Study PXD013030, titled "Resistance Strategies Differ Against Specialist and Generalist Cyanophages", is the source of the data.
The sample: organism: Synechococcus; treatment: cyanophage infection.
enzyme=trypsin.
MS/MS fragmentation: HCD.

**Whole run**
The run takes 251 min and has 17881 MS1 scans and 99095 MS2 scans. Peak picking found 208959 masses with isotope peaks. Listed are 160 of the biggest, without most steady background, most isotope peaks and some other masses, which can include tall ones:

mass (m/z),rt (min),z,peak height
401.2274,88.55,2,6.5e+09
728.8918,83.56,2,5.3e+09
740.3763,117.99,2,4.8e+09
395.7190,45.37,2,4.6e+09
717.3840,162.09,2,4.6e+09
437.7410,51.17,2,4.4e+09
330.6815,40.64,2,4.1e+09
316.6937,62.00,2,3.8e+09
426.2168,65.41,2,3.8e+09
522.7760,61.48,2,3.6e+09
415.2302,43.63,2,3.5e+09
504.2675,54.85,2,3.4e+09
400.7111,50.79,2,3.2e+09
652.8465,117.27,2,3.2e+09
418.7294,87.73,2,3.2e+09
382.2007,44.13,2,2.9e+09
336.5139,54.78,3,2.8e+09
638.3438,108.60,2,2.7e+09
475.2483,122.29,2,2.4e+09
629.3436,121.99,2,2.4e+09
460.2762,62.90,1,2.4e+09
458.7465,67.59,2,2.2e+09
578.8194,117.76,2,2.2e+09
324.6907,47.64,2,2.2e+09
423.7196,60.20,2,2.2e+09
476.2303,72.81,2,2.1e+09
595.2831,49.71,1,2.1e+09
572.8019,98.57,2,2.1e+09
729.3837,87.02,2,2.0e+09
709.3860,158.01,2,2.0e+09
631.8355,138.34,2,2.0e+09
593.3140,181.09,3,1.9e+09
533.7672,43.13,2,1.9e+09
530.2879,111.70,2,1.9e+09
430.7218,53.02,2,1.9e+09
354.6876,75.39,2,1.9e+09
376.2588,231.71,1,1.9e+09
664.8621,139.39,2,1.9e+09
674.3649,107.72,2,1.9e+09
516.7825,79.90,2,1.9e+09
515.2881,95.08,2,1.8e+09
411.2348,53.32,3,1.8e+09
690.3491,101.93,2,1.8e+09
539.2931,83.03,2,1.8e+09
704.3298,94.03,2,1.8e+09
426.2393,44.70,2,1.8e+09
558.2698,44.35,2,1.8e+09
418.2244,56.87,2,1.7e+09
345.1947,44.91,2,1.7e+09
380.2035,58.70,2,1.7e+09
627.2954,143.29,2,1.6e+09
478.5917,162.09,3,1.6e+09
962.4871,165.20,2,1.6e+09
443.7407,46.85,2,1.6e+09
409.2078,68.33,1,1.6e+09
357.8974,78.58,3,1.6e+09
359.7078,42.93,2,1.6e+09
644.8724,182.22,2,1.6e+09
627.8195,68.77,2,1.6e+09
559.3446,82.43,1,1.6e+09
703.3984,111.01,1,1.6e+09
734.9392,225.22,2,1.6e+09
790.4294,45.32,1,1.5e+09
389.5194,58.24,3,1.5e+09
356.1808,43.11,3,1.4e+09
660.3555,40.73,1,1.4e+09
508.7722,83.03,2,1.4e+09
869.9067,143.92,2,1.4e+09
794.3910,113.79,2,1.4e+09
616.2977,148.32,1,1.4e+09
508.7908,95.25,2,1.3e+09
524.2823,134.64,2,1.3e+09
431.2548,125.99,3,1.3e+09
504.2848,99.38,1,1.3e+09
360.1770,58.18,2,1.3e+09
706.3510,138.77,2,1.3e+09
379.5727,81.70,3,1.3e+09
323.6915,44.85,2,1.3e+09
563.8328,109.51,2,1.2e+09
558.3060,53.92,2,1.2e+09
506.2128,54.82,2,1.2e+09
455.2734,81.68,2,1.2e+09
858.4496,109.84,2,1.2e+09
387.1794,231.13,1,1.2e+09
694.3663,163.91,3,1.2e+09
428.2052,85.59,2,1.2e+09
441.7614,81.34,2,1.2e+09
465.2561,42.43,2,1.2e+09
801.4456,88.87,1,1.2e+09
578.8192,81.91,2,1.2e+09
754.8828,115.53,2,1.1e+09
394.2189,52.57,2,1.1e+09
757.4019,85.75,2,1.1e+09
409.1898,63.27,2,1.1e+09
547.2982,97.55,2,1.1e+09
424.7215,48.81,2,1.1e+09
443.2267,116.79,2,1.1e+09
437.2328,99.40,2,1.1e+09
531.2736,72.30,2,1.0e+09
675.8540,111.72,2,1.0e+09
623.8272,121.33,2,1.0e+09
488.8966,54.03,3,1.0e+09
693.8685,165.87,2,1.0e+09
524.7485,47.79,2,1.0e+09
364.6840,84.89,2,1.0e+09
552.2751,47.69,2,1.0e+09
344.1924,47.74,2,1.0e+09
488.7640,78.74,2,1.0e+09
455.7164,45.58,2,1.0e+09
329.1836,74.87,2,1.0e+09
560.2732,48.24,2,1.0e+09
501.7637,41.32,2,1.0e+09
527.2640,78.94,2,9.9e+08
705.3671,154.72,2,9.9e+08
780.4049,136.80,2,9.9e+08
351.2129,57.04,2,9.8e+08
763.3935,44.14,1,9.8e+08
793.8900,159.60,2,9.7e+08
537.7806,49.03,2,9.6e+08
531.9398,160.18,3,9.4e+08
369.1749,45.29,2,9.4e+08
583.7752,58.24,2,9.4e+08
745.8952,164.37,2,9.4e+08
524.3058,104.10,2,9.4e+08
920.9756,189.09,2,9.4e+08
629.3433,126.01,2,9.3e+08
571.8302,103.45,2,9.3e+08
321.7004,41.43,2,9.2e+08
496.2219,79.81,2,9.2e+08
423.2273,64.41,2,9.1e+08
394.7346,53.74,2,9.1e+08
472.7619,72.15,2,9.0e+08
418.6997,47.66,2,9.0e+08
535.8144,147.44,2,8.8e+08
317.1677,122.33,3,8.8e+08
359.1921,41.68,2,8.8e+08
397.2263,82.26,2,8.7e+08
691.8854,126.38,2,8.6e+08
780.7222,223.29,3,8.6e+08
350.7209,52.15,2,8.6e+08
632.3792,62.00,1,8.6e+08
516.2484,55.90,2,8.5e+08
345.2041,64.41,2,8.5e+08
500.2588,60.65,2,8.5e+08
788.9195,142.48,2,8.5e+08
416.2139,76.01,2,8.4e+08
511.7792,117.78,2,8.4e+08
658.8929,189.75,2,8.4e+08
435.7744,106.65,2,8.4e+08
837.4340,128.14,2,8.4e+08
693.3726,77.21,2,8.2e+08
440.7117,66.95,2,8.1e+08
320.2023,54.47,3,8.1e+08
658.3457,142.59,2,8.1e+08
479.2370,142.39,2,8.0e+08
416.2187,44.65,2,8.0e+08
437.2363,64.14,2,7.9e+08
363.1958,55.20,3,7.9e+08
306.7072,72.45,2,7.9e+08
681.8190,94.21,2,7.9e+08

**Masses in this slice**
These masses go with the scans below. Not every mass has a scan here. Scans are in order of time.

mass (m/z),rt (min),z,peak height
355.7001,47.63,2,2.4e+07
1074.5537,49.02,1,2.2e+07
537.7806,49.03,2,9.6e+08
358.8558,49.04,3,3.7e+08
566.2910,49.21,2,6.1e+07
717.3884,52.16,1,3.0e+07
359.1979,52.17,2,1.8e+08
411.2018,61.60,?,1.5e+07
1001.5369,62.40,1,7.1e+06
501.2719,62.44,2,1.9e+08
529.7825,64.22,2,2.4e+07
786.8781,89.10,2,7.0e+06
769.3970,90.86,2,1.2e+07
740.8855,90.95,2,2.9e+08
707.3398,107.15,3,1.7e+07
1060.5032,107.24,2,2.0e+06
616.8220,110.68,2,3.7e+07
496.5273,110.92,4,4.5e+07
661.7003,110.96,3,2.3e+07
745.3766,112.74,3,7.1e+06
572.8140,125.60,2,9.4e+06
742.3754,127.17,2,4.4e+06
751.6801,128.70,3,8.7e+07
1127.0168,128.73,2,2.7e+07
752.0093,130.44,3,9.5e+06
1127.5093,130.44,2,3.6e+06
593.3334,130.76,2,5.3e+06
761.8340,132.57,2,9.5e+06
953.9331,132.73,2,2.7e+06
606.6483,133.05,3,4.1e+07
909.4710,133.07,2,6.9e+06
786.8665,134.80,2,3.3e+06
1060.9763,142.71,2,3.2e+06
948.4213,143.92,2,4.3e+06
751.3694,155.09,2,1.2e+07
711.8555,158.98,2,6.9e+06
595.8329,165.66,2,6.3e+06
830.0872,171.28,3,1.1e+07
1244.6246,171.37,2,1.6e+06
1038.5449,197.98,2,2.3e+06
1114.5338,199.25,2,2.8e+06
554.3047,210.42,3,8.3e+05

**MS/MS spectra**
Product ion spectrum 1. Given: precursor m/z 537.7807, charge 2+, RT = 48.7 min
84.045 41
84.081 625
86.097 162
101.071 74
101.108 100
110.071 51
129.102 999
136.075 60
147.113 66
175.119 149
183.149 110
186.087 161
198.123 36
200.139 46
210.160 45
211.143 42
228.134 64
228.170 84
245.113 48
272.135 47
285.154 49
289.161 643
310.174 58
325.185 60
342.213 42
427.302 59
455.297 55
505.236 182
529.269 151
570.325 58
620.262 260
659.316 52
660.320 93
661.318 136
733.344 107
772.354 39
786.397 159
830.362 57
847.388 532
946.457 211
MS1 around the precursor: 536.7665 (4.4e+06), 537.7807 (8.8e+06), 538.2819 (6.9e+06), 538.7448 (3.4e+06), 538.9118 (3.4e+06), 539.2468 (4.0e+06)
Peak assignments: y1 +R at 175.119, y2 +N at 289.161, y4 +TD at 505.236, y5 +D at 620.262, y6 +I at 733.344, y7 +N at 847.388, y8 +V at 946.457, b2 +KV at 228.170, b3 +N at 342.213, b4 +I at 455.297, b5 +D at 570.325, b7 +TD at 786.397, y2-NH3 at 272.135, y7-NH3 at 830.362, b2-H2O at 210.160, b2-NH3 at 211.143, b3-NH3 at 325.185, a1 at 101.108, a4 at 427.302, prec-NH3^2 at 529.269, int(NI-CO) at 200.139, int(NI) at 228.134, immonium K-NH3 at 84.081, immonium L/I at 86.097
Proposed sequence: KVNIDTDNR (secure, 99%)

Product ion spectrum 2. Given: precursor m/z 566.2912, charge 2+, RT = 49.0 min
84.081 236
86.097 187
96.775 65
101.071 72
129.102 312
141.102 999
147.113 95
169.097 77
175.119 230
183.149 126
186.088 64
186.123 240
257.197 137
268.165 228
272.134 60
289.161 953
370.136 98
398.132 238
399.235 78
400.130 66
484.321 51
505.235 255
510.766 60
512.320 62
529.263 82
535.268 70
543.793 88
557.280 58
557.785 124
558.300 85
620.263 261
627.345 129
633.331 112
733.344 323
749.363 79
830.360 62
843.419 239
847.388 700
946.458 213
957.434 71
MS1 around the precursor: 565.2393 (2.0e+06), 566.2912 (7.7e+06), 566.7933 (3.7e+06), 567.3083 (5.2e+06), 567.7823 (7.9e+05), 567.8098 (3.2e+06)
Compared with scan 1, the neutral mass is about 57.02 Da heavier. Shared peaks include scan 1's y1, y2, y4, y5, y6, y7 and y8. Moved by the same mass: scan 1's b3 to 399.235, b4 to 512.320, b5 to 627.345, b7 to 843.419.
Peak assignments: y1 +R at 175.119, y2 +N at 289.161, y4 +TD at 505.235, y5 +D at 620.263, y6 +I at 733.344, y7 +N at 847.388, y8 +V at 946.458, b1 +[Carbamidomethyl]-K at 186.123, b3 +VN at 399.235, b4 +I at 512.320, b5 +D at 627.345, b7 +TD at 843.419, y2-NH3 at 272.134, y7-NH3 at 830.360, b2-NH3 at 268.165, a2 at 257.197, a4 at 484.321, prec-H2O^2 at 557.280, immonium K-NH3 at 84.081, immonium L/I at 86.097
Proposed sequence: [Carbamidomethyl]-KVNIDTDNR (favoured, 65%); else K[Carbamidomethyl]VNIDTDNR (outside chance, 20%)
The doubt is over which residue is modified.

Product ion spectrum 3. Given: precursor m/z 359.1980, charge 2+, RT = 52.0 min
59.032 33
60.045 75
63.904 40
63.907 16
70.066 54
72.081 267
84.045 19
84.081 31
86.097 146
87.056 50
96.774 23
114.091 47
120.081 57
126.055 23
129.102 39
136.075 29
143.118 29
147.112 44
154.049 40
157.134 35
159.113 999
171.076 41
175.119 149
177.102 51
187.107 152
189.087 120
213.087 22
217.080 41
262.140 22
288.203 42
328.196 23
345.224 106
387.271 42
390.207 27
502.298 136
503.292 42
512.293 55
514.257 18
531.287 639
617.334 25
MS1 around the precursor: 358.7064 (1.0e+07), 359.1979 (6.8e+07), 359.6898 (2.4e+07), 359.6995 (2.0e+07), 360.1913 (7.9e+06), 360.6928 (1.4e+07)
Peak assignments: y1 +R at 175.119, y2 +I at 288.203, y3 +G at 345.224, y5 +GE at 531.287, b2 +SV at 187.107, y3-NH3 at 328.196, y5-NH3 at 514.257, a1 at 60.045, a2 at 159.113, immonium V at 72.081, immonium E-H2O at 84.045, immonium L/I at 86.097
Proposed sequence: SVGEGIR (probable, 95%)

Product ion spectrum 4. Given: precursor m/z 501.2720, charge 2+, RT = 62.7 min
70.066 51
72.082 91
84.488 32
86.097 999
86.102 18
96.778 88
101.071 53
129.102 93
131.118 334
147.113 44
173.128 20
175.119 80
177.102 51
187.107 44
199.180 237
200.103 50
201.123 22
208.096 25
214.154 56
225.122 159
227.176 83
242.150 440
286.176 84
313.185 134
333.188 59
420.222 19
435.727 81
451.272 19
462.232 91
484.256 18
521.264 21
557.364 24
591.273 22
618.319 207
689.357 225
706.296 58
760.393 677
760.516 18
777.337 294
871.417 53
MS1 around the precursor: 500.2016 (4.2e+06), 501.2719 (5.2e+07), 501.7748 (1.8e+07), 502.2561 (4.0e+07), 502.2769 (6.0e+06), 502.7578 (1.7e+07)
Peak assignments: y1 +R at 175.119, y3 +SA at 333.188, y4 +E at 462.232, y6 +GV at 618.319, y7 +A at 689.357, y8 +A at 760.393, b2 +LQ at 242.150, b3 +A at 313.185, y9-NH3 at 871.417, y9-H2O^2 at 435.727, b2-NH3 at 225.122, a2 at 214.154, int(QA) at 200.103, immonium V at 72.082, immonium L/I at 86.097, immonium Q at 101.071
Proposed sequence: LQAAGVESAR (secure, 99%)

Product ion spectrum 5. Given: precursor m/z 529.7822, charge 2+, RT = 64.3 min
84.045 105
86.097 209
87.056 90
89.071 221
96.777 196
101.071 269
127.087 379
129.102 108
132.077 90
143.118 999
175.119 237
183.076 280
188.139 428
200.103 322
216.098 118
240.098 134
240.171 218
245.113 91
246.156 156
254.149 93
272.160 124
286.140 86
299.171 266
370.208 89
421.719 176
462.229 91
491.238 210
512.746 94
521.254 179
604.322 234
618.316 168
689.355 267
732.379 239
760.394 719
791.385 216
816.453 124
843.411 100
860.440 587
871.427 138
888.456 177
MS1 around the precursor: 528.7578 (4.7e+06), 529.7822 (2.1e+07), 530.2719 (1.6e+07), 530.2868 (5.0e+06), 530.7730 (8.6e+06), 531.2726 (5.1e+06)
Against scan 4, this peptide measures about 57.02 Da heavier. Shared peaks include that scan's y1, y4, y6, y7 and y8. Moved by the same mass: scan 4's b2 to 299.171, b3 to 370.208.
Peak assignments: y1 +R at 175.119, y2 +A at 246.156, y4 +ES at 462.229, y6 +GV at 618.316, y7 +A at 689.355, y8 +A at 760.394, y9 +Q at 888.456, b2 +[Carbamidomethyl]-LQ at 299.171, b3 +A at 370.208, y9-NH3 at 871.427, a1 at 143.118, int(AAG) at 200.103, int(GVE) at 286.140, immonium E-H2O at 84.045, immonium L/I at 86.097, immonium Q at 101.071
Proposed sequence: [Carbamidomethyl]-LQAAGVESAR (probable, 85%)

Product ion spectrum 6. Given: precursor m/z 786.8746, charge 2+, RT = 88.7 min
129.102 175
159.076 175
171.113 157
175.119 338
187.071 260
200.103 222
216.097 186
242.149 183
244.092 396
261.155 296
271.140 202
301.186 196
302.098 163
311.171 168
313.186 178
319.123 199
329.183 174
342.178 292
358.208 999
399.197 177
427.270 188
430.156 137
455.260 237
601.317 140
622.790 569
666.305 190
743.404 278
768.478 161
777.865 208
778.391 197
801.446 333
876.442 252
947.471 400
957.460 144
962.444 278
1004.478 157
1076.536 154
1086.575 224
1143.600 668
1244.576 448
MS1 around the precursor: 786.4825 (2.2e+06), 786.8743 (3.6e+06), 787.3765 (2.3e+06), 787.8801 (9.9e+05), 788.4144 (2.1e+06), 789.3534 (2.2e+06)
Peak assignments: y2 +NK at 261.155, y9 at 962.444, y12 +PNA at 1244.576, y12^2 at 622.790, y13^2 +S at 666.305, b2 +IG at 171.113, b3 +A at 242.149, b4 +S at 329.183, y1-H2O at 129.102, b4-H2O at 311.171, a4 at 301.186, prec-H2O^2 at 777.865, int(GAS) at 216.097
Proposed sequence: IGASPNASDAAEEVNK (favoured, 80%)

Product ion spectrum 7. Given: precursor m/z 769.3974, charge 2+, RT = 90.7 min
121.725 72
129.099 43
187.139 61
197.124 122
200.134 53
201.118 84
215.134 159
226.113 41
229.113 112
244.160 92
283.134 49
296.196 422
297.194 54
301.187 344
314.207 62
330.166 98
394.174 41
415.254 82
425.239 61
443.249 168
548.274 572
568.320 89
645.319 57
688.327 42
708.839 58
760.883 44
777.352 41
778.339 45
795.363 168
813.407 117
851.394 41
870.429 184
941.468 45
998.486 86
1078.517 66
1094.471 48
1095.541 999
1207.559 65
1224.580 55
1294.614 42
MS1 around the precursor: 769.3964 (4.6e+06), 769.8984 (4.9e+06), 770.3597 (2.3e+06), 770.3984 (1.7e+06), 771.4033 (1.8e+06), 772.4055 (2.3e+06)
Peak assignments: y5 at 645.319, y7 +PA at 813.407, y8 +G at 870.429, y9 +A at 941.468, y10 +G at 998.486, y11 +P at 1095.541, y11^2 at 548.274, y12 +E at 1224.580, b3 +LTV at 314.207, b4 +E at 443.249, b13 at 1294.614, y11-NH3 at 1078.517, y12-NH3 at 1207.559, b3-H2O at 296.196, b4-H2O at 425.239, a4 at 415.254, prec-NH3^2 at 760.883, int(TVE) at 330.166
Proposed sequence: LTVEPGAGPANTE[Carbamidomethyl]PK (outside chance, 30%); else LTVEPGAGPANTEPK[Carbamidomethyl] (outside chance, 30%)
The doubt is over which residue is modified.

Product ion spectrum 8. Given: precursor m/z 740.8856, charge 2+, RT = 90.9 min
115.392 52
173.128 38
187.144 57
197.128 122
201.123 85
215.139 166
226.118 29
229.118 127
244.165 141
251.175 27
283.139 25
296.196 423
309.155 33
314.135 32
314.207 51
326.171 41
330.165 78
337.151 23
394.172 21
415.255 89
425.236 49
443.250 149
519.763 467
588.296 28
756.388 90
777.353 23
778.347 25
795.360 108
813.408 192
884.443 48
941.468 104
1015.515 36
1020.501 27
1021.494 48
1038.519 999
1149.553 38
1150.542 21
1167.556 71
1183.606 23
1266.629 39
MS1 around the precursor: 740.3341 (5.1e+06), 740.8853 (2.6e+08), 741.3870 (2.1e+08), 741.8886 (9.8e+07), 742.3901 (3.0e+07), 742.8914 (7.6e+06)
Peak assignments: y2 +PK at 244.165, y5 +NTE at 588.296, y7 +PA at 756.388, y8 +G at 813.408, y9 +A at 884.443, y10 +G at 941.468, y11 +P at 1038.519, y11^2 at 519.763, y12 +E at 1167.556, y13 +V at 1266.629, b2 +LT at 215.139, b3 +V at 314.207, b4 +E at 443.250, y11-H2O at 1020.501, y11-NH3 at 1021.494, y12-H2O at 1149.553, y12-NH3 at 1150.542, b2-H2O at 197.128, b3-H2O at 296.196, b4-H2O at 425.236, a2 at 187.144, a4 at 415.255, int(TV-CO) at 173.128, int(TV) at 201.123, int(PGA) at 226.118, int(VE) at 229.118, int(PAN) at 283.139, int(VEP) at 326.171, int(TVE) at 330.165
Proposed sequence: LTVEPGAGPANTEPK (secure, 99%)

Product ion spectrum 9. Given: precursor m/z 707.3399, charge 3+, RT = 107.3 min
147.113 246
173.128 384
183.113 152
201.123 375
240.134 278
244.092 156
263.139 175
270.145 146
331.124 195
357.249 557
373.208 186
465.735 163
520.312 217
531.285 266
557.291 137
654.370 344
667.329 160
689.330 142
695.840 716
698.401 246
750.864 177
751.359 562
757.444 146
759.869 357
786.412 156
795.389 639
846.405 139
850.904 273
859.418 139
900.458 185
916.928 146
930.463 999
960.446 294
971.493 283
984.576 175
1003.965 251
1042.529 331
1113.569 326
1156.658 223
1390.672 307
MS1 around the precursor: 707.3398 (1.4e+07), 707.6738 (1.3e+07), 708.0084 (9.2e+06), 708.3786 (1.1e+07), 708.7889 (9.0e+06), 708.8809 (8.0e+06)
Peak assignments: y1 +K at 147.113, y3 +PL at 357.249, y4 +Y at 520.312, y6 +HE at 786.412, y7 +N at 900.458, y8 +A at 971.493, y9 +A at 1042.529, y10 +A at 1113.569, y10^2 at 557.291, y12^2 +GY at 667.329, y13 +G at 1390.672, y13^2 at 695.840, y14^2 +Q at 759.869, y15^2 +A at 795.389, y16^2 +Q at 859.418, y17^2 +D at 916.928, y18^2 +S at 960.446, y19^2 +S at 1003.965, b2 +LS at 201.123, y14-H2O^2 at 750.864, y14-NH3^2 at 751.359, y16-NH3^2 at 850.904, b2-H2O at 183.113, b3-H2O at 270.145, a2 at 173.128, int(DQ) at 244.092, int(SDQ) at 331.124
Proposed sequence: LSSDQAQGGYAAANHEYPLK (secure, 99%)

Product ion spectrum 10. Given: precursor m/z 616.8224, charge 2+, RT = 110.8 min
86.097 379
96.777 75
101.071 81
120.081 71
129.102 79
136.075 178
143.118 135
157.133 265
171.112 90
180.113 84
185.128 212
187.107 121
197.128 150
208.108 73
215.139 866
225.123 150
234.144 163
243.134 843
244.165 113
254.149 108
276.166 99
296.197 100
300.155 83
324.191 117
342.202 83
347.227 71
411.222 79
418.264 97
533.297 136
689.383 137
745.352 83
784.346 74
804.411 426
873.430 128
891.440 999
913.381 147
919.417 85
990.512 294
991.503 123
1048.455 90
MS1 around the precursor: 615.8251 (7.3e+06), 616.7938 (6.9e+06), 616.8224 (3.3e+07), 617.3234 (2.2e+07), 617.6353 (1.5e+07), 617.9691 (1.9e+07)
Peak assignments: y2 +SK at 234.144, y3 +I at 347.227, y4 +A at 418.264, y5 +D at 533.297, y7 +GV at 689.383, y8 +N[Deamidated] at 804.411, y9 +S at 891.440, y10 +V at 990.512, b2 +EL at 243.134, b3 +V at 342.202, y1-H2O at 129.102, y9-H2O at 873.430, b2-H2O at 225.123, b3-H2O at 324.191, b4-H2O at 411.222, a2 at 215.139, int(AI-CO) at 157.133, int(AI) at 185.128, int(VS) at 187.107, int(DAI) at 300.155, immonium L/I at 86.097
Proposed sequence: ELVSN[Deamidated]GVDAISK (secure, 99%)

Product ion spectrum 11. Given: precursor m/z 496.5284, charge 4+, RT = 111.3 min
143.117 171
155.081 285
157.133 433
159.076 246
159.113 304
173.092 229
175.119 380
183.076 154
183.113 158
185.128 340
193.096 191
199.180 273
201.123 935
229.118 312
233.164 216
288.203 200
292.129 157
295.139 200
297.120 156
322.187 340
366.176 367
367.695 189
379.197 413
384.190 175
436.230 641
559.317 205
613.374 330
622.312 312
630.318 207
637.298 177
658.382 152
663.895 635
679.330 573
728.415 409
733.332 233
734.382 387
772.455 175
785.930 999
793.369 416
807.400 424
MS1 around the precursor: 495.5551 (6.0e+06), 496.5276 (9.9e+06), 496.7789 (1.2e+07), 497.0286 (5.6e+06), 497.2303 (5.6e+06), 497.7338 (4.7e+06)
Peak assignments: y1 +R at 175.119, y11^2 at 613.374, y12^2 +T at 663.895, y13^2 +E at 728.415, y14^2 +D at 785.930, b2 +LA at 185.128, a2 at 157.133
Proposed sequence: LADLDETTTRPVTLGKPR (probable, 90%)

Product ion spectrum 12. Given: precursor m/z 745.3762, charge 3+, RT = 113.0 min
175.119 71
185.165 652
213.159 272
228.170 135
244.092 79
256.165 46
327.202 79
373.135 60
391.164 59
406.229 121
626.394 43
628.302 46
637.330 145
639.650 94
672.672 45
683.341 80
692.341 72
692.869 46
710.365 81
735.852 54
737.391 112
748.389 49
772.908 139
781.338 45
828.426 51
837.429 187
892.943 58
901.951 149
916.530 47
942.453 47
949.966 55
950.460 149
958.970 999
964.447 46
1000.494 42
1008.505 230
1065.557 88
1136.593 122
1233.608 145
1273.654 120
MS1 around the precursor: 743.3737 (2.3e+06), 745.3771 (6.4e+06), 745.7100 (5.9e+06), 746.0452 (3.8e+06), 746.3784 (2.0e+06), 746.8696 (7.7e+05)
Peak assignments: y4 at 406.229, b2 +IV at 213.159, b3 +N at 327.202, y9-H2O at 1065.557, y13-H2O^2 at 737.391, b17-NH3^2 at 949.966, b18-NH3^2 at 1000.494, a2 at 185.165, int(NEE) at 373.135
Proposed sequence: IVNEEASLHASNVM[Carbamidomethyl]LYSTAK (outside chance, 15%); else IVNEEASLH[Carbamidomethyl]ASNVMLYSTAK (outside chance, 10%)
The doubt is over which residue is modified.

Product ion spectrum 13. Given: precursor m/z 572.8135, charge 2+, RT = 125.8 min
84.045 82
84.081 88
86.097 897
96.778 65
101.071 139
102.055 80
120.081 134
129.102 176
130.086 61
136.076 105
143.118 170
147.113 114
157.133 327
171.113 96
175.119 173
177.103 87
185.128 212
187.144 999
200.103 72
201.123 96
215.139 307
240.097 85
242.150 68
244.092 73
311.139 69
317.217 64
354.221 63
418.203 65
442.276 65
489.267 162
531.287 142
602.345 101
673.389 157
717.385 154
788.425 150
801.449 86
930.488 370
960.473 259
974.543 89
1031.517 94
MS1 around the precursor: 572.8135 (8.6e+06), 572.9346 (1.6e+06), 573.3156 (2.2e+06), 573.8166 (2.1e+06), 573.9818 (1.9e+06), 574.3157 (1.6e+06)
Peak assignments: y1 +K at 147.113, y3 +GI at 317.217, y5 +GD at 489.267, y6 +L at 602.345, y7 +A at 673.389, y8 +Q at 801.449, y9 +E at 930.488, b2 +TI at 215.139, y1-H2O at 129.102, y1-NH3 at 130.086, a2 at 187.144, int(LG-CO) at 143.118, int(AL-CO) at 157.133, int(LG) at 171.113, int(AL) at 185.128, int(QA) at 200.103, int(ALG) at 242.150, immonium E-H2O at 84.045, immonium K-NH3 at 84.081, immonium L/I at 86.097, immonium Q at 101.071, immonium E at 102.055
Proposed sequence: TIEQALGDGIK (secure, 99%)

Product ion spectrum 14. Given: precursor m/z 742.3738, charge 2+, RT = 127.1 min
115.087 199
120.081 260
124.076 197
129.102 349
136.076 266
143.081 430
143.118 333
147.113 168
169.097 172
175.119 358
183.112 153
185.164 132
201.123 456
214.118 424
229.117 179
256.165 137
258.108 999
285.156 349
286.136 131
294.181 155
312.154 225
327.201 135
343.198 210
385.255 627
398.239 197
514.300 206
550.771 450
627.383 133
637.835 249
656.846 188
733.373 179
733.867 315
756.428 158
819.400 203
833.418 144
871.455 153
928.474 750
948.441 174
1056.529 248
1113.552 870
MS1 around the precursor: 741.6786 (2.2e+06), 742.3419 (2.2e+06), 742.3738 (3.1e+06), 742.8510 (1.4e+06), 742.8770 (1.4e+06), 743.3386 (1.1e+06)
Peak assignments: y1 +R at 175.119, y3 +PI at 385.255, y4 +E at 514.300, y5 +L at 627.383, y6 +E at 756.428, y7 +D at 871.455, y8 +G at 928.474, y9 +Q at 1056.529, y10 +G at 1113.552, b2 +AA at 143.081, b3 +D at 258.108, a2 at 115.087, prec-H2O^2 at 733.373, int(DL-CO) at 201.123, int(DL) at 229.117
Proposed sequence: AADLGQGDELEPIR (secure, 99%)

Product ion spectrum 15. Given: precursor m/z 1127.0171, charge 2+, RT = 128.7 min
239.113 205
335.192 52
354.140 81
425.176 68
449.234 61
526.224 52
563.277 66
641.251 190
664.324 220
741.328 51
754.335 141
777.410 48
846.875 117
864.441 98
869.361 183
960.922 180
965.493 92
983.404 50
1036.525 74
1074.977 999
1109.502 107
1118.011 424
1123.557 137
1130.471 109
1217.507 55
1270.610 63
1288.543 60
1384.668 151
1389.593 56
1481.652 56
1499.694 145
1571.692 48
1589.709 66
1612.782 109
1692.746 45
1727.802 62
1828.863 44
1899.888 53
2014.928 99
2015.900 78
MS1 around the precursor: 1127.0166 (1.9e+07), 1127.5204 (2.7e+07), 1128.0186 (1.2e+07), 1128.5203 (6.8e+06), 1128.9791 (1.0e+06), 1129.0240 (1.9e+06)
Peak assignments: y3 +STK at 335.192, y4 +N at 449.234, y5 +N at 563.277, y6 +T at 664.324, y7 +I at 777.410, y8 +S at 864.441, y9 +T at 965.493, y10 +A at 1036.525, y11 +S at 1123.557, y13 +NF at 1384.668, y14 +D at 1499.694, y15 +I at 1612.782, y16 +D at 1727.802, y17 +T at 1828.863, y18 +A at 1899.888, y19 +D at 2014.928, b2 +HT at 239.113, b3 +D at 354.140, b4 +A at 425.176, b5 +T at 526.224, b6 +D at 641.251, b7 +I at 754.335, b8 +D at 869.361, b9 +N at 983.404, b10 +F at 1130.471, b11 +S at 1217.507, b12 +A at 1288.543, b13 +T at 1389.593, b15 +SI at 1589.709, b15-H2O at 1571.692, prec-H2O^2 at 1118.011
Proposed sequence: HTDATDIDNFSATSITNNSTK (secure, 99%)

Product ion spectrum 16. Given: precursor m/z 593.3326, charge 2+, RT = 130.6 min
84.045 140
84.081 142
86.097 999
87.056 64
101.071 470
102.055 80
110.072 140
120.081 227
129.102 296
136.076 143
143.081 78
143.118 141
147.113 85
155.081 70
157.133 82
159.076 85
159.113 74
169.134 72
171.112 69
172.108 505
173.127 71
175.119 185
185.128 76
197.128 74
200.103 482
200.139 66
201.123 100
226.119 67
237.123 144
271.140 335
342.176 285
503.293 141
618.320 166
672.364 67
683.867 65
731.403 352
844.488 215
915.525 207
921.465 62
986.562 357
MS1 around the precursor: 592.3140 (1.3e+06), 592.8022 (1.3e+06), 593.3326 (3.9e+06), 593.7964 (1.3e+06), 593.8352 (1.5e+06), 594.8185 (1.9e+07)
Peak assignments: y1 +R at 175.119, y4 +LQS at 503.293, y5 +D at 618.320, y6 +L at 731.403, y7 +I at 844.488, y8 +A at 915.525, y9 +A at 986.562, b2 +[Carbamidomethyl]-AA at 200.103, b3 +A at 271.140, b4 +A at 342.176, a1 at 101.071, a2 at 172.108, int(AA) at 143.081, int(AI-CO) at 157.133, int(AI) at 185.128, immonium Q-NH3 at 84.045, immonium L/I at 86.097
Proposed sequence: [Carbamidomethyl]-AAAAILDLQSR (favoured, 65%)

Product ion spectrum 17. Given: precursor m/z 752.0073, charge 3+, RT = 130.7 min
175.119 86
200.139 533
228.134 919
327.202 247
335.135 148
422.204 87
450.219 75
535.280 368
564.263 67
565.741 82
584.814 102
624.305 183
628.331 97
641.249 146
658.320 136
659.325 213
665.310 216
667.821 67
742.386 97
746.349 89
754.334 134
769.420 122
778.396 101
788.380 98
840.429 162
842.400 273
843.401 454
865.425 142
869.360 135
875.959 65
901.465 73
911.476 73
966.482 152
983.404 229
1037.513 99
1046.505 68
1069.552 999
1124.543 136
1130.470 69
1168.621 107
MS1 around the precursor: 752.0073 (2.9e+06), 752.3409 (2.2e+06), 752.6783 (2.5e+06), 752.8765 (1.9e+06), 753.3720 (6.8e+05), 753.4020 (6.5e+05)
Relative to scan 15, this peptide measures about 0.98 Da heavier. Recurring here: scan 15's b6, b7, b8, b9 and b10. Shifted by that mass: scan 15's y4 to 450.219, y5 to 564.263, y6 to 665.310, y7 to 778.396, y8 to 865.425.
Peak assignments: y4 at 450.219, y5 +N at 564.263, y6 +T at 665.310, y7 +I at 778.396, y8 +S at 865.425, y9 +T at 966.482, y10 +A at 1037.513, y11 +S at 1124.543, b6 at 641.249, b7 +I at 754.334, b8 +D at 869.360, b9 +N at 983.404, b10 +F at 1130.470, b10^2 at 565.741
Proposed sequence: HTDATDIDNFSATSITNN[Deamidated]STK (probable, 90%); else HTDATDIDNFSATSITN[Deamidated]NSTK (outside chance, 5%)
The doubt is over which residue is modified.

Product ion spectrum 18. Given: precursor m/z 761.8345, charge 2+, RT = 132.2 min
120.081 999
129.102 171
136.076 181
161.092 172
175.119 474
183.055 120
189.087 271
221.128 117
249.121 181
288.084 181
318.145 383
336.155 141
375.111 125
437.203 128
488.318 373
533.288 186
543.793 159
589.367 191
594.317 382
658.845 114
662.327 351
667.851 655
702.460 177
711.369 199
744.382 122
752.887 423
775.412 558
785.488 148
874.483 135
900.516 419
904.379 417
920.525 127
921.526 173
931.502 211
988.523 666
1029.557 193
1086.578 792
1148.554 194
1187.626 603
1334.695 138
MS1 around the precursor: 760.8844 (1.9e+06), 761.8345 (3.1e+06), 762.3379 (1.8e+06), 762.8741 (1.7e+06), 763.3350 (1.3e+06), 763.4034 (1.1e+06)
Peak assignments: y1 +R at 175.119, y4 +C[Carbamidomethyl]VV at 533.288, y5 +E at 662.327, y6 +I at 775.412, y7 +V at 874.483, y8 +G at 931.502, y9 +G at 988.523, y10 +C[Carbamidomethyl] at 1148.554, b3 +DGD at 288.084, b4 +S at 375.111
Proposed sequence: DGDSC[Carbamidomethyl]GGVIEC[Carbamidomethyl]VVR (secure, 99%)

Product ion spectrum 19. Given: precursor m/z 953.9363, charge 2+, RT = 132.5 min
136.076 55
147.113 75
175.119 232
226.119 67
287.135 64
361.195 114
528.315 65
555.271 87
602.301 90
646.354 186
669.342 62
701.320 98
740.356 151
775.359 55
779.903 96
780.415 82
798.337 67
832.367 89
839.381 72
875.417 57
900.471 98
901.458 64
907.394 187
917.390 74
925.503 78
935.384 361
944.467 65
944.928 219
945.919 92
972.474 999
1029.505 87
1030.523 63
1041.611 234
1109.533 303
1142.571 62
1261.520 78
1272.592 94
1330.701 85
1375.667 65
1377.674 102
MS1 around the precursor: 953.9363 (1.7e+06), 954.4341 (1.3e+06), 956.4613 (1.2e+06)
Peak assignments: y1 +R at 175.119, y6 at 646.354, y8 +ND at 875.417, y9 +P at 972.474, y10 +H at 1109.533, y10^2 at 555.271, y11 +Y at 1272.592, y12^2 +E at 701.320, y14^2 +FD at 832.367, b7 at 798.337, b8 +H at 935.384, b11 +PND at 1261.520, y2-NH3 at 287.135, b3-H2O at 226.119, b8-H2O at 917.390, a8 at 907.394, prec-H2O^2 at 944.928, immonium Y at 136.076
Proposed sequence: GSVFDEYHPNDSAALER (secure, 99%)

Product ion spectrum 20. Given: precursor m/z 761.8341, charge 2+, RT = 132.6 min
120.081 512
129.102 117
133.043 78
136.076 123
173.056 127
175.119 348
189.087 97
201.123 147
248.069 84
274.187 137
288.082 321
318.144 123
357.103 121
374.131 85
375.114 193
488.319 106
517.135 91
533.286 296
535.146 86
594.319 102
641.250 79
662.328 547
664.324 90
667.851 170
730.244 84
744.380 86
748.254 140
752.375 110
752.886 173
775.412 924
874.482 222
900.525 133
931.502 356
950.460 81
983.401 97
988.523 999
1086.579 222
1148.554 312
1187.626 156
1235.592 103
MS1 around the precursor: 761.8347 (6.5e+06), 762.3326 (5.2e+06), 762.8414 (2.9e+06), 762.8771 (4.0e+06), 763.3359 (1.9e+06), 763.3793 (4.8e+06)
The same precursor as scan 18 and at about the same time. The peaks in common include that scan's y1, y4, y5, y6, y7, y8, y9 and y10.
Peak assignments: y1 +R at 175.119, y2 +V at 274.187, y4 +C[Carbamidomethyl]V at 533.286, y5 +E at 662.328, y6 +I at 775.412, y7 +V at 874.482, y8 +G at 931.502, y9 +G at 988.523, y10 +C[Carbamidomethyl] at 1148.554, y11 +S at 1235.592, b2 +DG at 173.056, b3 +D at 288.082, b4 +S at 375.114, b5 +C[Carbamidomethyl] at 535.146, b8 +GGV at 748.254, b4-H2O at 357.103, b5-H2O at 517.135, b8-H2O at 730.244, int(SC[Carbamidomethyl]) at 248.069, immonium C(cam) at 133.043
Proposed sequence: DGDSC[Carbamidomethyl]GGVIEC[Carbamidomethyl]VVR (secure, 99%)

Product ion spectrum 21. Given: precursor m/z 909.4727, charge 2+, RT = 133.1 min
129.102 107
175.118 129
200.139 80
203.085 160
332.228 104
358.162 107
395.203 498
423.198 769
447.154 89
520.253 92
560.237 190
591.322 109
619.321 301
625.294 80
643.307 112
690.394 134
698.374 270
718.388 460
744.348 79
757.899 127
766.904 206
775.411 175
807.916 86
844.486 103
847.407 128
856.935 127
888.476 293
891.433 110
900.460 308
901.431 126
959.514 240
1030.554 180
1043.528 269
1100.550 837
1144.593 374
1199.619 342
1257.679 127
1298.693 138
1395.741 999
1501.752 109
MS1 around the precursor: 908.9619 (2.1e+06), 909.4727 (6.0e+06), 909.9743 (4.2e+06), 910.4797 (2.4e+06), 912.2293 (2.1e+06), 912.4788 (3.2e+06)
Peak assignments: y1 +R at 175.118, y7 at 847.407, y9 +PV at 1043.528, y10 +G at 1100.550, y11 +V at 1199.619, y12 +V at 1298.693, y13 +P at 1395.741, y13^2 at 698.374, y14^2 +H at 766.904, b4 at 423.198, b5 +P at 520.253, b6 +V at 619.321, b7 +V at 718.388, b8 +G at 775.411, y14-H2O^2 at 757.899, a4 at 395.203, a6 at 591.322, a7 at 690.394, prec-H2O^2 at 900.460
Proposed sequence: LGDHPVVGPVGMQELNR (secure, 99%)
Another precursor seems to contribute: MAIDEINAAGGVEVDGKK/2 at m/z 908.96, with b2 at 203.085, y3 at 332.228, b5 at 560.237, y9 at 888.476, y10 at 959.514, y11 at 1030.554, y12 at 1144.593, y13 at 1257.679, y15 at 1501.752

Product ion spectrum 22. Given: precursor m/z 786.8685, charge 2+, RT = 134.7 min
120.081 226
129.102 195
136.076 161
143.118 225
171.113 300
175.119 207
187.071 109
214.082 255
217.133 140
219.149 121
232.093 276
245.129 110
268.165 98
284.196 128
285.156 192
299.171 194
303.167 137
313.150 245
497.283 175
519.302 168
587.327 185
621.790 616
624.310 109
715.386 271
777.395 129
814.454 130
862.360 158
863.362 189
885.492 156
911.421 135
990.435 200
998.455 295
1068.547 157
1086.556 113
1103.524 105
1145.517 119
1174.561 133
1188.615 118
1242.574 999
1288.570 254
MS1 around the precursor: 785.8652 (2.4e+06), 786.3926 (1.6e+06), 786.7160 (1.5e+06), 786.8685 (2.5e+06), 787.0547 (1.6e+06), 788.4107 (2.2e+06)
Peak assignments: y1 +R at 175.119, y5 at 624.310, y8 +SAE at 911.421, y9 +S at 998.455, y10 +F at 1145.517, y11 +P at 1242.574, y11^2 at 621.790, b3 +SGS at 232.093, b3-H2O at 214.082, b4-H2O at 313.150, int(PF-CO) at 217.133, int(PF) at 245.129, immonium F at 120.081
Proposed sequence: SGSVPFSSAESTFNR (secure, 99%)

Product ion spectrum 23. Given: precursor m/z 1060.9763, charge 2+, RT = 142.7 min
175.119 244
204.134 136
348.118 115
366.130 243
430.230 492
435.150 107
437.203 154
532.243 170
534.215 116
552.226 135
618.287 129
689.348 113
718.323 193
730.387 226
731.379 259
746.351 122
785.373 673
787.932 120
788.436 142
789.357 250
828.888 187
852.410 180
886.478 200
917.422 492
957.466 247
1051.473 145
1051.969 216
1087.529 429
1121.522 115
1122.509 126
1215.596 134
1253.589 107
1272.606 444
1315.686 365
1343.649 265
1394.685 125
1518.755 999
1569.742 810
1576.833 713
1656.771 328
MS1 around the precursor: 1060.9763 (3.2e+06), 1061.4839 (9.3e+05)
Peak assignments: y1 +R at 175.119, y4 +NQD at 532.243, y5 +W at 718.323, y6 +A at 789.357, y8 +GA at 917.422, y10 +GL at 1087.529, y11 +Q at 1215.596, y12 +G at 1272.606, y13 +A at 1343.649, y15 +PE at 1569.742, y15^2 at 785.373, y16 +S at 1656.771, y16^2 at 828.888, b3 +YSD at 366.130, b5 +VS at 552.226, b3-H2O at 348.118, b5-H2O at 534.215, prec-H2O^2 at 1051.969
Proposed sequence: YSDVSPEAGQGLGAAWNQDR (probable, 90%)

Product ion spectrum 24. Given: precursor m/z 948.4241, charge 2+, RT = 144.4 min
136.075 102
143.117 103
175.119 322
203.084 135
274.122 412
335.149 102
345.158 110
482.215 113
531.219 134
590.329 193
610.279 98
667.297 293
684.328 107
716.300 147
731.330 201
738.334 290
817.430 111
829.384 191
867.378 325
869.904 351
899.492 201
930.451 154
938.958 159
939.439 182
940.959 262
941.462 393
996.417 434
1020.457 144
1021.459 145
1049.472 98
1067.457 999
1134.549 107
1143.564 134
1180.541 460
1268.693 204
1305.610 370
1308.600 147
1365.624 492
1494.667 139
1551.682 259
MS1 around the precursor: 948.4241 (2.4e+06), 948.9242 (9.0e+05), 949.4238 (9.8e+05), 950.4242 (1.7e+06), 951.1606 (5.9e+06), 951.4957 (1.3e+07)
Peak assignments: y1 +R at 175.119, y2 +C[Carbamidomethyl] at 335.149, y3 +F at 482.215, y4 +Q at 610.279, y5 +G at 667.297, y6 +A at 738.334, y7 +E at 867.378, y8 +E at 996.417, y9 +A at 1067.457, y10 +I at 1180.541, y11 +Q at 1308.600, y12 +G at 1365.624, y13 +E at 1494.667, y14 +G at 1551.682, b2 +MA at 203.084, b3 +A at 274.122, b4 +A at 345.158, b6 +GE at 531.219, b8 +GQ at 716.300, b9 +I at 829.384
Proposed sequence: MAAAGEGQIAEEAGQFC[Carbamidomethyl]R (secure, 99%)

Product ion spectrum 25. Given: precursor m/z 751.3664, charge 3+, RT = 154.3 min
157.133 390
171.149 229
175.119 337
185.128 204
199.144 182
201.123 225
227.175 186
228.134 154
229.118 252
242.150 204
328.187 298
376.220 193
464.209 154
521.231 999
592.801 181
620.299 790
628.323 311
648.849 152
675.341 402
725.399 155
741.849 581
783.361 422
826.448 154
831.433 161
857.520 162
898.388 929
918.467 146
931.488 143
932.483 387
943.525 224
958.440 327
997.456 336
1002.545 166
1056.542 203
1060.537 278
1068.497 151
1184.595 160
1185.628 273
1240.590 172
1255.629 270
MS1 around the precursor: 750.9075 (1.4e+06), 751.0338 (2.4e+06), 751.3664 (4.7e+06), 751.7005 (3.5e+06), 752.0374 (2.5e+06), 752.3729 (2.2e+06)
Peak assignments: y1 +R at 175.119, y4 +SSD at 464.209, y5 +G at 521.231, y6 +V at 620.299, y7 +Y at 783.361, y8 +D at 898.388, y9 +V at 997.456, y10 +A at 1068.497, b2 +VV at 199.144, b6 at 725.399, b7 +T at 826.448, b9 +TE at 1056.542, b10 +Q at 1184.595, b10^2 at 592.801, b11 +A at 1255.629, b11^2 at 628.323, a2 at 171.149
Proposed sequence: VVFEHITTEQAVDYVGSSDR (secure, 99%)

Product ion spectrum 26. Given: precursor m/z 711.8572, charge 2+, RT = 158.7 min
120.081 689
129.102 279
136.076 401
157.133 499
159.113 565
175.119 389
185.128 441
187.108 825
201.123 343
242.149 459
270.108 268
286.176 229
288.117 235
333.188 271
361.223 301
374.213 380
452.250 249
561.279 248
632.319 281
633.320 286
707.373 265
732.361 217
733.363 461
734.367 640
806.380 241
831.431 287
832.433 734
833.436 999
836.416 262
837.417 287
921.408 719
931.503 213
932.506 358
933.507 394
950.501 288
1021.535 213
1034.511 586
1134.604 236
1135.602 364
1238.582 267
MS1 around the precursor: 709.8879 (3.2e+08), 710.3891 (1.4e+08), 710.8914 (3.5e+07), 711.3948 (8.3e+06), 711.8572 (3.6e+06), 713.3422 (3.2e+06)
Peak assignments: y1 +R at 175.119, y3 +SA at 333.188, y7 at 806.380, y8 +D at 921.408, y11 +GFI at 1238.582, b2 +AL at 185.128, b3 +G at 242.149, a2 at 157.133, immonium F at 120.081
Proposed sequence: ALGFIDC[Carbamidomethyl]EAISAR (secure, 99%)

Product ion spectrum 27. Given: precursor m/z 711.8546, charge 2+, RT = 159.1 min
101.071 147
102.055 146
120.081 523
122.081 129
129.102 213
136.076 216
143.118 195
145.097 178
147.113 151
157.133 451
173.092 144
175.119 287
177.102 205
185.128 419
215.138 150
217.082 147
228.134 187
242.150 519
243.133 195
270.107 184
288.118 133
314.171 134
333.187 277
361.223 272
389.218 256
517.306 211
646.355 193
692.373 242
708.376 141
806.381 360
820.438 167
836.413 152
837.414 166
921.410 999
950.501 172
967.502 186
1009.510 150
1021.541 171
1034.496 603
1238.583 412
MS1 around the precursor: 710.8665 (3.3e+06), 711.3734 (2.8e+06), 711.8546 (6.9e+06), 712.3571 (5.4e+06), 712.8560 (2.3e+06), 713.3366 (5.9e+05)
Same precursor as scan 26 and at about the same time. Recurring here: that scan's b2, b3, y1, y3, y7, y8 and y11.
Peak assignments: y1 +R at 175.119, y3 +SA at 333.187, y5 +AI at 517.306, y6 +E at 646.355, y7 +C[Carbamidomethyl] at 806.381, y8 +D at 921.410, y9 +I at 1034.496, y11 +GF at 1238.583, b2 +AL at 185.128, b3 +G at 242.150, b4 +F at 389.218, a2 at 157.133, a4 at 361.223, int(EAI) at 314.171, immonium E at 102.055, immonium F at 120.081
Proposed sequence: ALGFIDC[Carbamidomethyl]EAISAR (secure, 99%)

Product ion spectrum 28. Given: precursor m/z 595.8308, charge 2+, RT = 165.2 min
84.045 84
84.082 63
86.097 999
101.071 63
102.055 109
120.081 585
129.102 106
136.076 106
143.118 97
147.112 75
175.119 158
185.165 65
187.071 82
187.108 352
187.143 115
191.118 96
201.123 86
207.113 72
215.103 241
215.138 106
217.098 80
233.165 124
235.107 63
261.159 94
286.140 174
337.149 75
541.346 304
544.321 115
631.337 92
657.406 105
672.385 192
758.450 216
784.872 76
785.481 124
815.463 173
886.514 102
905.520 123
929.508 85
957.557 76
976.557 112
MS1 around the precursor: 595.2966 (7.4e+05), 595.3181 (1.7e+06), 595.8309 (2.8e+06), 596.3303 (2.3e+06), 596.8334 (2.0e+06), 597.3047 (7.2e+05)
Peak assignments: y1 +R at 175.119, y4 +QQL at 544.321, y5 +L at 657.406, y6 +T at 758.450, y7 +F at 905.520, y8 +A at 976.557, b2 +DV at 215.103, b3 +A at 286.140, a2 at 187.108, int(TL-CO) at 187.143, int(TL) at 215.138, immonium Q-NH3 at 84.045, immonium L/I at 86.097, immonium Q at 101.071, immonium F at 120.081
Proposed sequence: DVAFTLQQLR (secure, 99%)

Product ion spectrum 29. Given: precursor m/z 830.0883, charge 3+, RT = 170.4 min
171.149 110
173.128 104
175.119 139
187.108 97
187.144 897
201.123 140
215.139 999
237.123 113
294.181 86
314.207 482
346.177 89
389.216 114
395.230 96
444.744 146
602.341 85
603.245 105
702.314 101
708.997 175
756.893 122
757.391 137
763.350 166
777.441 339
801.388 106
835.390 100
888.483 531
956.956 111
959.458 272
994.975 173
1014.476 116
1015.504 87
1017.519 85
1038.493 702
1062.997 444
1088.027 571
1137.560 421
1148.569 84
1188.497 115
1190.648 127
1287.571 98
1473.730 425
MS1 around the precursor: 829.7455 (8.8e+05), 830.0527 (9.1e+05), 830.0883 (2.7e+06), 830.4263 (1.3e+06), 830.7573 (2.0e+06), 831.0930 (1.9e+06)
Peak assignments: y2 +FK at 294.181, y3 +T at 395.230, y8 at 888.483, y8^2 at 444.744, y9 +E at 1017.519, y10 +M at 1148.569, y13 +PVE at 1473.730, y17^2 at 959.458, y18^2 +A at 994.975, y19^2 +S at 1038.493, y20^2 +V at 1088.027, y21^2 +V at 1137.560, b2 +TL at 215.139, b3 +V at 314.207, a2 at 187.144, int(VS) at 187.108
Proposed sequence: TLVVSAGYSHPVEMEPPEGITFK (secure, 99%)

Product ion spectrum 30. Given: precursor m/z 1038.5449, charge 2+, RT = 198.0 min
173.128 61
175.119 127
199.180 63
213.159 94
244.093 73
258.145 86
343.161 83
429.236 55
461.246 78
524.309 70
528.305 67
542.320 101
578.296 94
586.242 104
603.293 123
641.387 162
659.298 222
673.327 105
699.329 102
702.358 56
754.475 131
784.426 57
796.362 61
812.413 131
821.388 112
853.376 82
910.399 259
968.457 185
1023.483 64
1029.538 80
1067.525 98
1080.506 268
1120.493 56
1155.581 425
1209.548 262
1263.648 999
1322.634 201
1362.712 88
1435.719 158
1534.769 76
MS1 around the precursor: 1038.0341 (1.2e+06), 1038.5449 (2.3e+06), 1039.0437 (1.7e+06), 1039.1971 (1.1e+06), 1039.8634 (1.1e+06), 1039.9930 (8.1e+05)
Peak assignments: y1 +R at 175.119, y5 at 659.298, y6 +H at 796.362, y7 +G at 853.376, y8 +G at 910.399, y9 +I at 1023.483, y10 +G at 1080.506, y11 +E at 1209.548, y12 +I at 1322.634, y13 +L at 1435.719, b2 +VL at 213.159, b5 +ISE at 542.320, b6 +V at 641.387, b7 +L at 754.475, b5-H2O at 524.309, prec-H2O^2 at 1029.538, int(ISEV) at 429.236
Proposed sequence: VLISEVLIEGIGGHPEEER (probable, 90%)
Another precursor seems to contribute: LIDQDQVPVVFGGWTSASR/2 at m/z 1038.03, with b7 at 812.413, y8 at 821.388, y9 at 968.457, y10 at 1067.525, y12 at 1263.648, y13 at 1362.712

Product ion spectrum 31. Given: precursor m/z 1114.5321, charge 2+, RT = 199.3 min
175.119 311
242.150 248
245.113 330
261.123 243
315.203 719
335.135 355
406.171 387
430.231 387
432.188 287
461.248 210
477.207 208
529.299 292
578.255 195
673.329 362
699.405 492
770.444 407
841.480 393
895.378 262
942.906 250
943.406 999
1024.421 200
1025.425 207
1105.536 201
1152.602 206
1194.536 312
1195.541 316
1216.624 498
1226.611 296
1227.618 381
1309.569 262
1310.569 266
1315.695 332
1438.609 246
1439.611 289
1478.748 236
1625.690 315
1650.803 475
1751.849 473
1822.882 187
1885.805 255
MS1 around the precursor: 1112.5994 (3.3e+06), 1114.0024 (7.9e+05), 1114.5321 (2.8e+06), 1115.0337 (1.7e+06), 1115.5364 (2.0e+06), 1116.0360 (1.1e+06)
Peak assignments: y3 +PAK at 315.203, y4 +D at 430.231, y5 +V at 529.299, y7 +GI at 699.405, y8 +A at 770.444, y9 +A at 841.480, y12 +DM[Oxidation]L at 1216.624, y13 +V at 1315.695, y14 +Y at 1478.748, y16 +GD at 1650.803, y17 +T at 1751.849, y18 +A at 1822.882, b3 +GYN at 335.135, b4 +A at 406.171, b5 +A at 477.207, b6 +T at 578.255, prec-H2O^2 at 1105.536, int(AGI) at 242.150
Proposed sequence: GYNAATGDYVDM[Oxidation]LAAGIVDPAK (secure, 99%)

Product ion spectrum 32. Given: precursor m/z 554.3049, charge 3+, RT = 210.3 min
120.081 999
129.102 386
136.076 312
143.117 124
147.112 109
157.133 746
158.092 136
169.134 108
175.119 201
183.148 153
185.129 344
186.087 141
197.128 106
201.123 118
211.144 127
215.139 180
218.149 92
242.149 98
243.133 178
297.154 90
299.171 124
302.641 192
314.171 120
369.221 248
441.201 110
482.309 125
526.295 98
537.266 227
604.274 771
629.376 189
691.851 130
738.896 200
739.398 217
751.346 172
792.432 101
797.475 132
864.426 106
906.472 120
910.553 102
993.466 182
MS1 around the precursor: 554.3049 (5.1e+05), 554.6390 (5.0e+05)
Peak assignments: y1 +K at 147.112, y2 +A at 218.149, y5 +PC[Carbamidomethyl]E at 604.274, y5^2 at 302.641, y6 +F at 751.346, y7 +L at 864.426, y8 +E at 993.466, y12^2 at 738.896, b2 +AL at 185.129, b3 +E at 314.171, b7 at 797.475, b8 +L at 910.553, y1-H2O at 129.102, y2-NH3 at 201.123, a2 at 157.133, int(LE-CO) at 215.139, int(LE) at 243.133, immonium F at 120.081, y12^2+i at 739.398
Proposed sequence: ALELLKELFPC[Carbamidomethyl]EAK (secure, 99%)

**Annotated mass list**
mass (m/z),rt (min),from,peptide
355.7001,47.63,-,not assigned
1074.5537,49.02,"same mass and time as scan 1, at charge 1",KVNIDTDNR
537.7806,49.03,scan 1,KVNIDTDNR
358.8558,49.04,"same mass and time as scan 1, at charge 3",KVNIDTDNR
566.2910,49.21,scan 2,[Carbamidomethyl]-KVNIDTDNR (site uncertain)
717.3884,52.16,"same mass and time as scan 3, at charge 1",SVGEGIR
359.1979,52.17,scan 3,SVGEGIR
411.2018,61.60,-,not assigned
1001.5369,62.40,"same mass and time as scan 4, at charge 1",LQAAGVESAR
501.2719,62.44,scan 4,LQAAGVESAR
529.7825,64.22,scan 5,[Carbamidomethyl]-LQAAGVESAR
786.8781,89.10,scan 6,IGASPNASDAAEEVNK (uncertain)
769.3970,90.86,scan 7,LTVEPGAGPANTE[Carbamidomethyl]PK (only a guess)
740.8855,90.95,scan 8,LTVEPGAGPANTEPK
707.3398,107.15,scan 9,LSSDQAQGGYAAANHEYPLK
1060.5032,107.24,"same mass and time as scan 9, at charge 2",LSSDQAQGGYAAANHEYPLK
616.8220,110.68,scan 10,ELVSN[Deamidated]GVDAISK
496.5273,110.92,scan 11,LADLDETTTRPVTLGKPR
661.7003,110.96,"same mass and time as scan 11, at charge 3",LADLDETTTRPVTLGKPR
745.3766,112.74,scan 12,IVNEEASLHASNVM[Carbamidomethyl]LYSTAK (only a guess)
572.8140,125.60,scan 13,TIEQALGDGIK
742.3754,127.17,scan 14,AADLGQGDELEPIR
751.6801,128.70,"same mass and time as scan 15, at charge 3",HTDATDIDNFSATSITNNSTK
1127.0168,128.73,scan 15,HTDATDIDNFSATSITNNSTK
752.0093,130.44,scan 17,HTDATDIDNFSATSITNN[Deamidated]STK (site uncertain)
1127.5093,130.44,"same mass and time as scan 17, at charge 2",HTDATDIDNFSATSITNN[Deamidated]STK (site uncertain)
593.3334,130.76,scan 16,[Carbamidomethyl]-AAAAILDLQSR (uncertain)
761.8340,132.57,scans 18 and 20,DGDSC[Carbamidomethyl]GGVIEC[Carbamidomethyl]VVR
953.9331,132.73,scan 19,GSVFDEYHPNDSAALER
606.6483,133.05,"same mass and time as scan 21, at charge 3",LGDHPVVGPVGMQELNR
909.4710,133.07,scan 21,LGDHPVVGPVGMQELNR
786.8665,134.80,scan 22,SGSVPFSSAESTFNR
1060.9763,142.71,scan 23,YSDVSPEAGQGLGAAWNQDR
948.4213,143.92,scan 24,MAAAGEGQIAEEAGQFC[Carbamidomethyl]R
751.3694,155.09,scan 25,VVFEHITTEQAVDYVGSSDR
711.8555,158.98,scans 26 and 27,ALGFIDC[Carbamidomethyl]EAISAR
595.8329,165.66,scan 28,DVAFTLQQLR
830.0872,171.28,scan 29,TLVVSAGYSHPVEMEPPEGITFK
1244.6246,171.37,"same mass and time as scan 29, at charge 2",TLVVSAGYSHPVEMEPPEGITFK
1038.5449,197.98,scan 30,VLISEVLIEGIGGHPEEER
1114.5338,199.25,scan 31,GYNAATGDYVDM[Oxidation]LAAGIVDPAK
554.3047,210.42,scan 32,ALELLKELFPC[Carbamidomethyl]EAK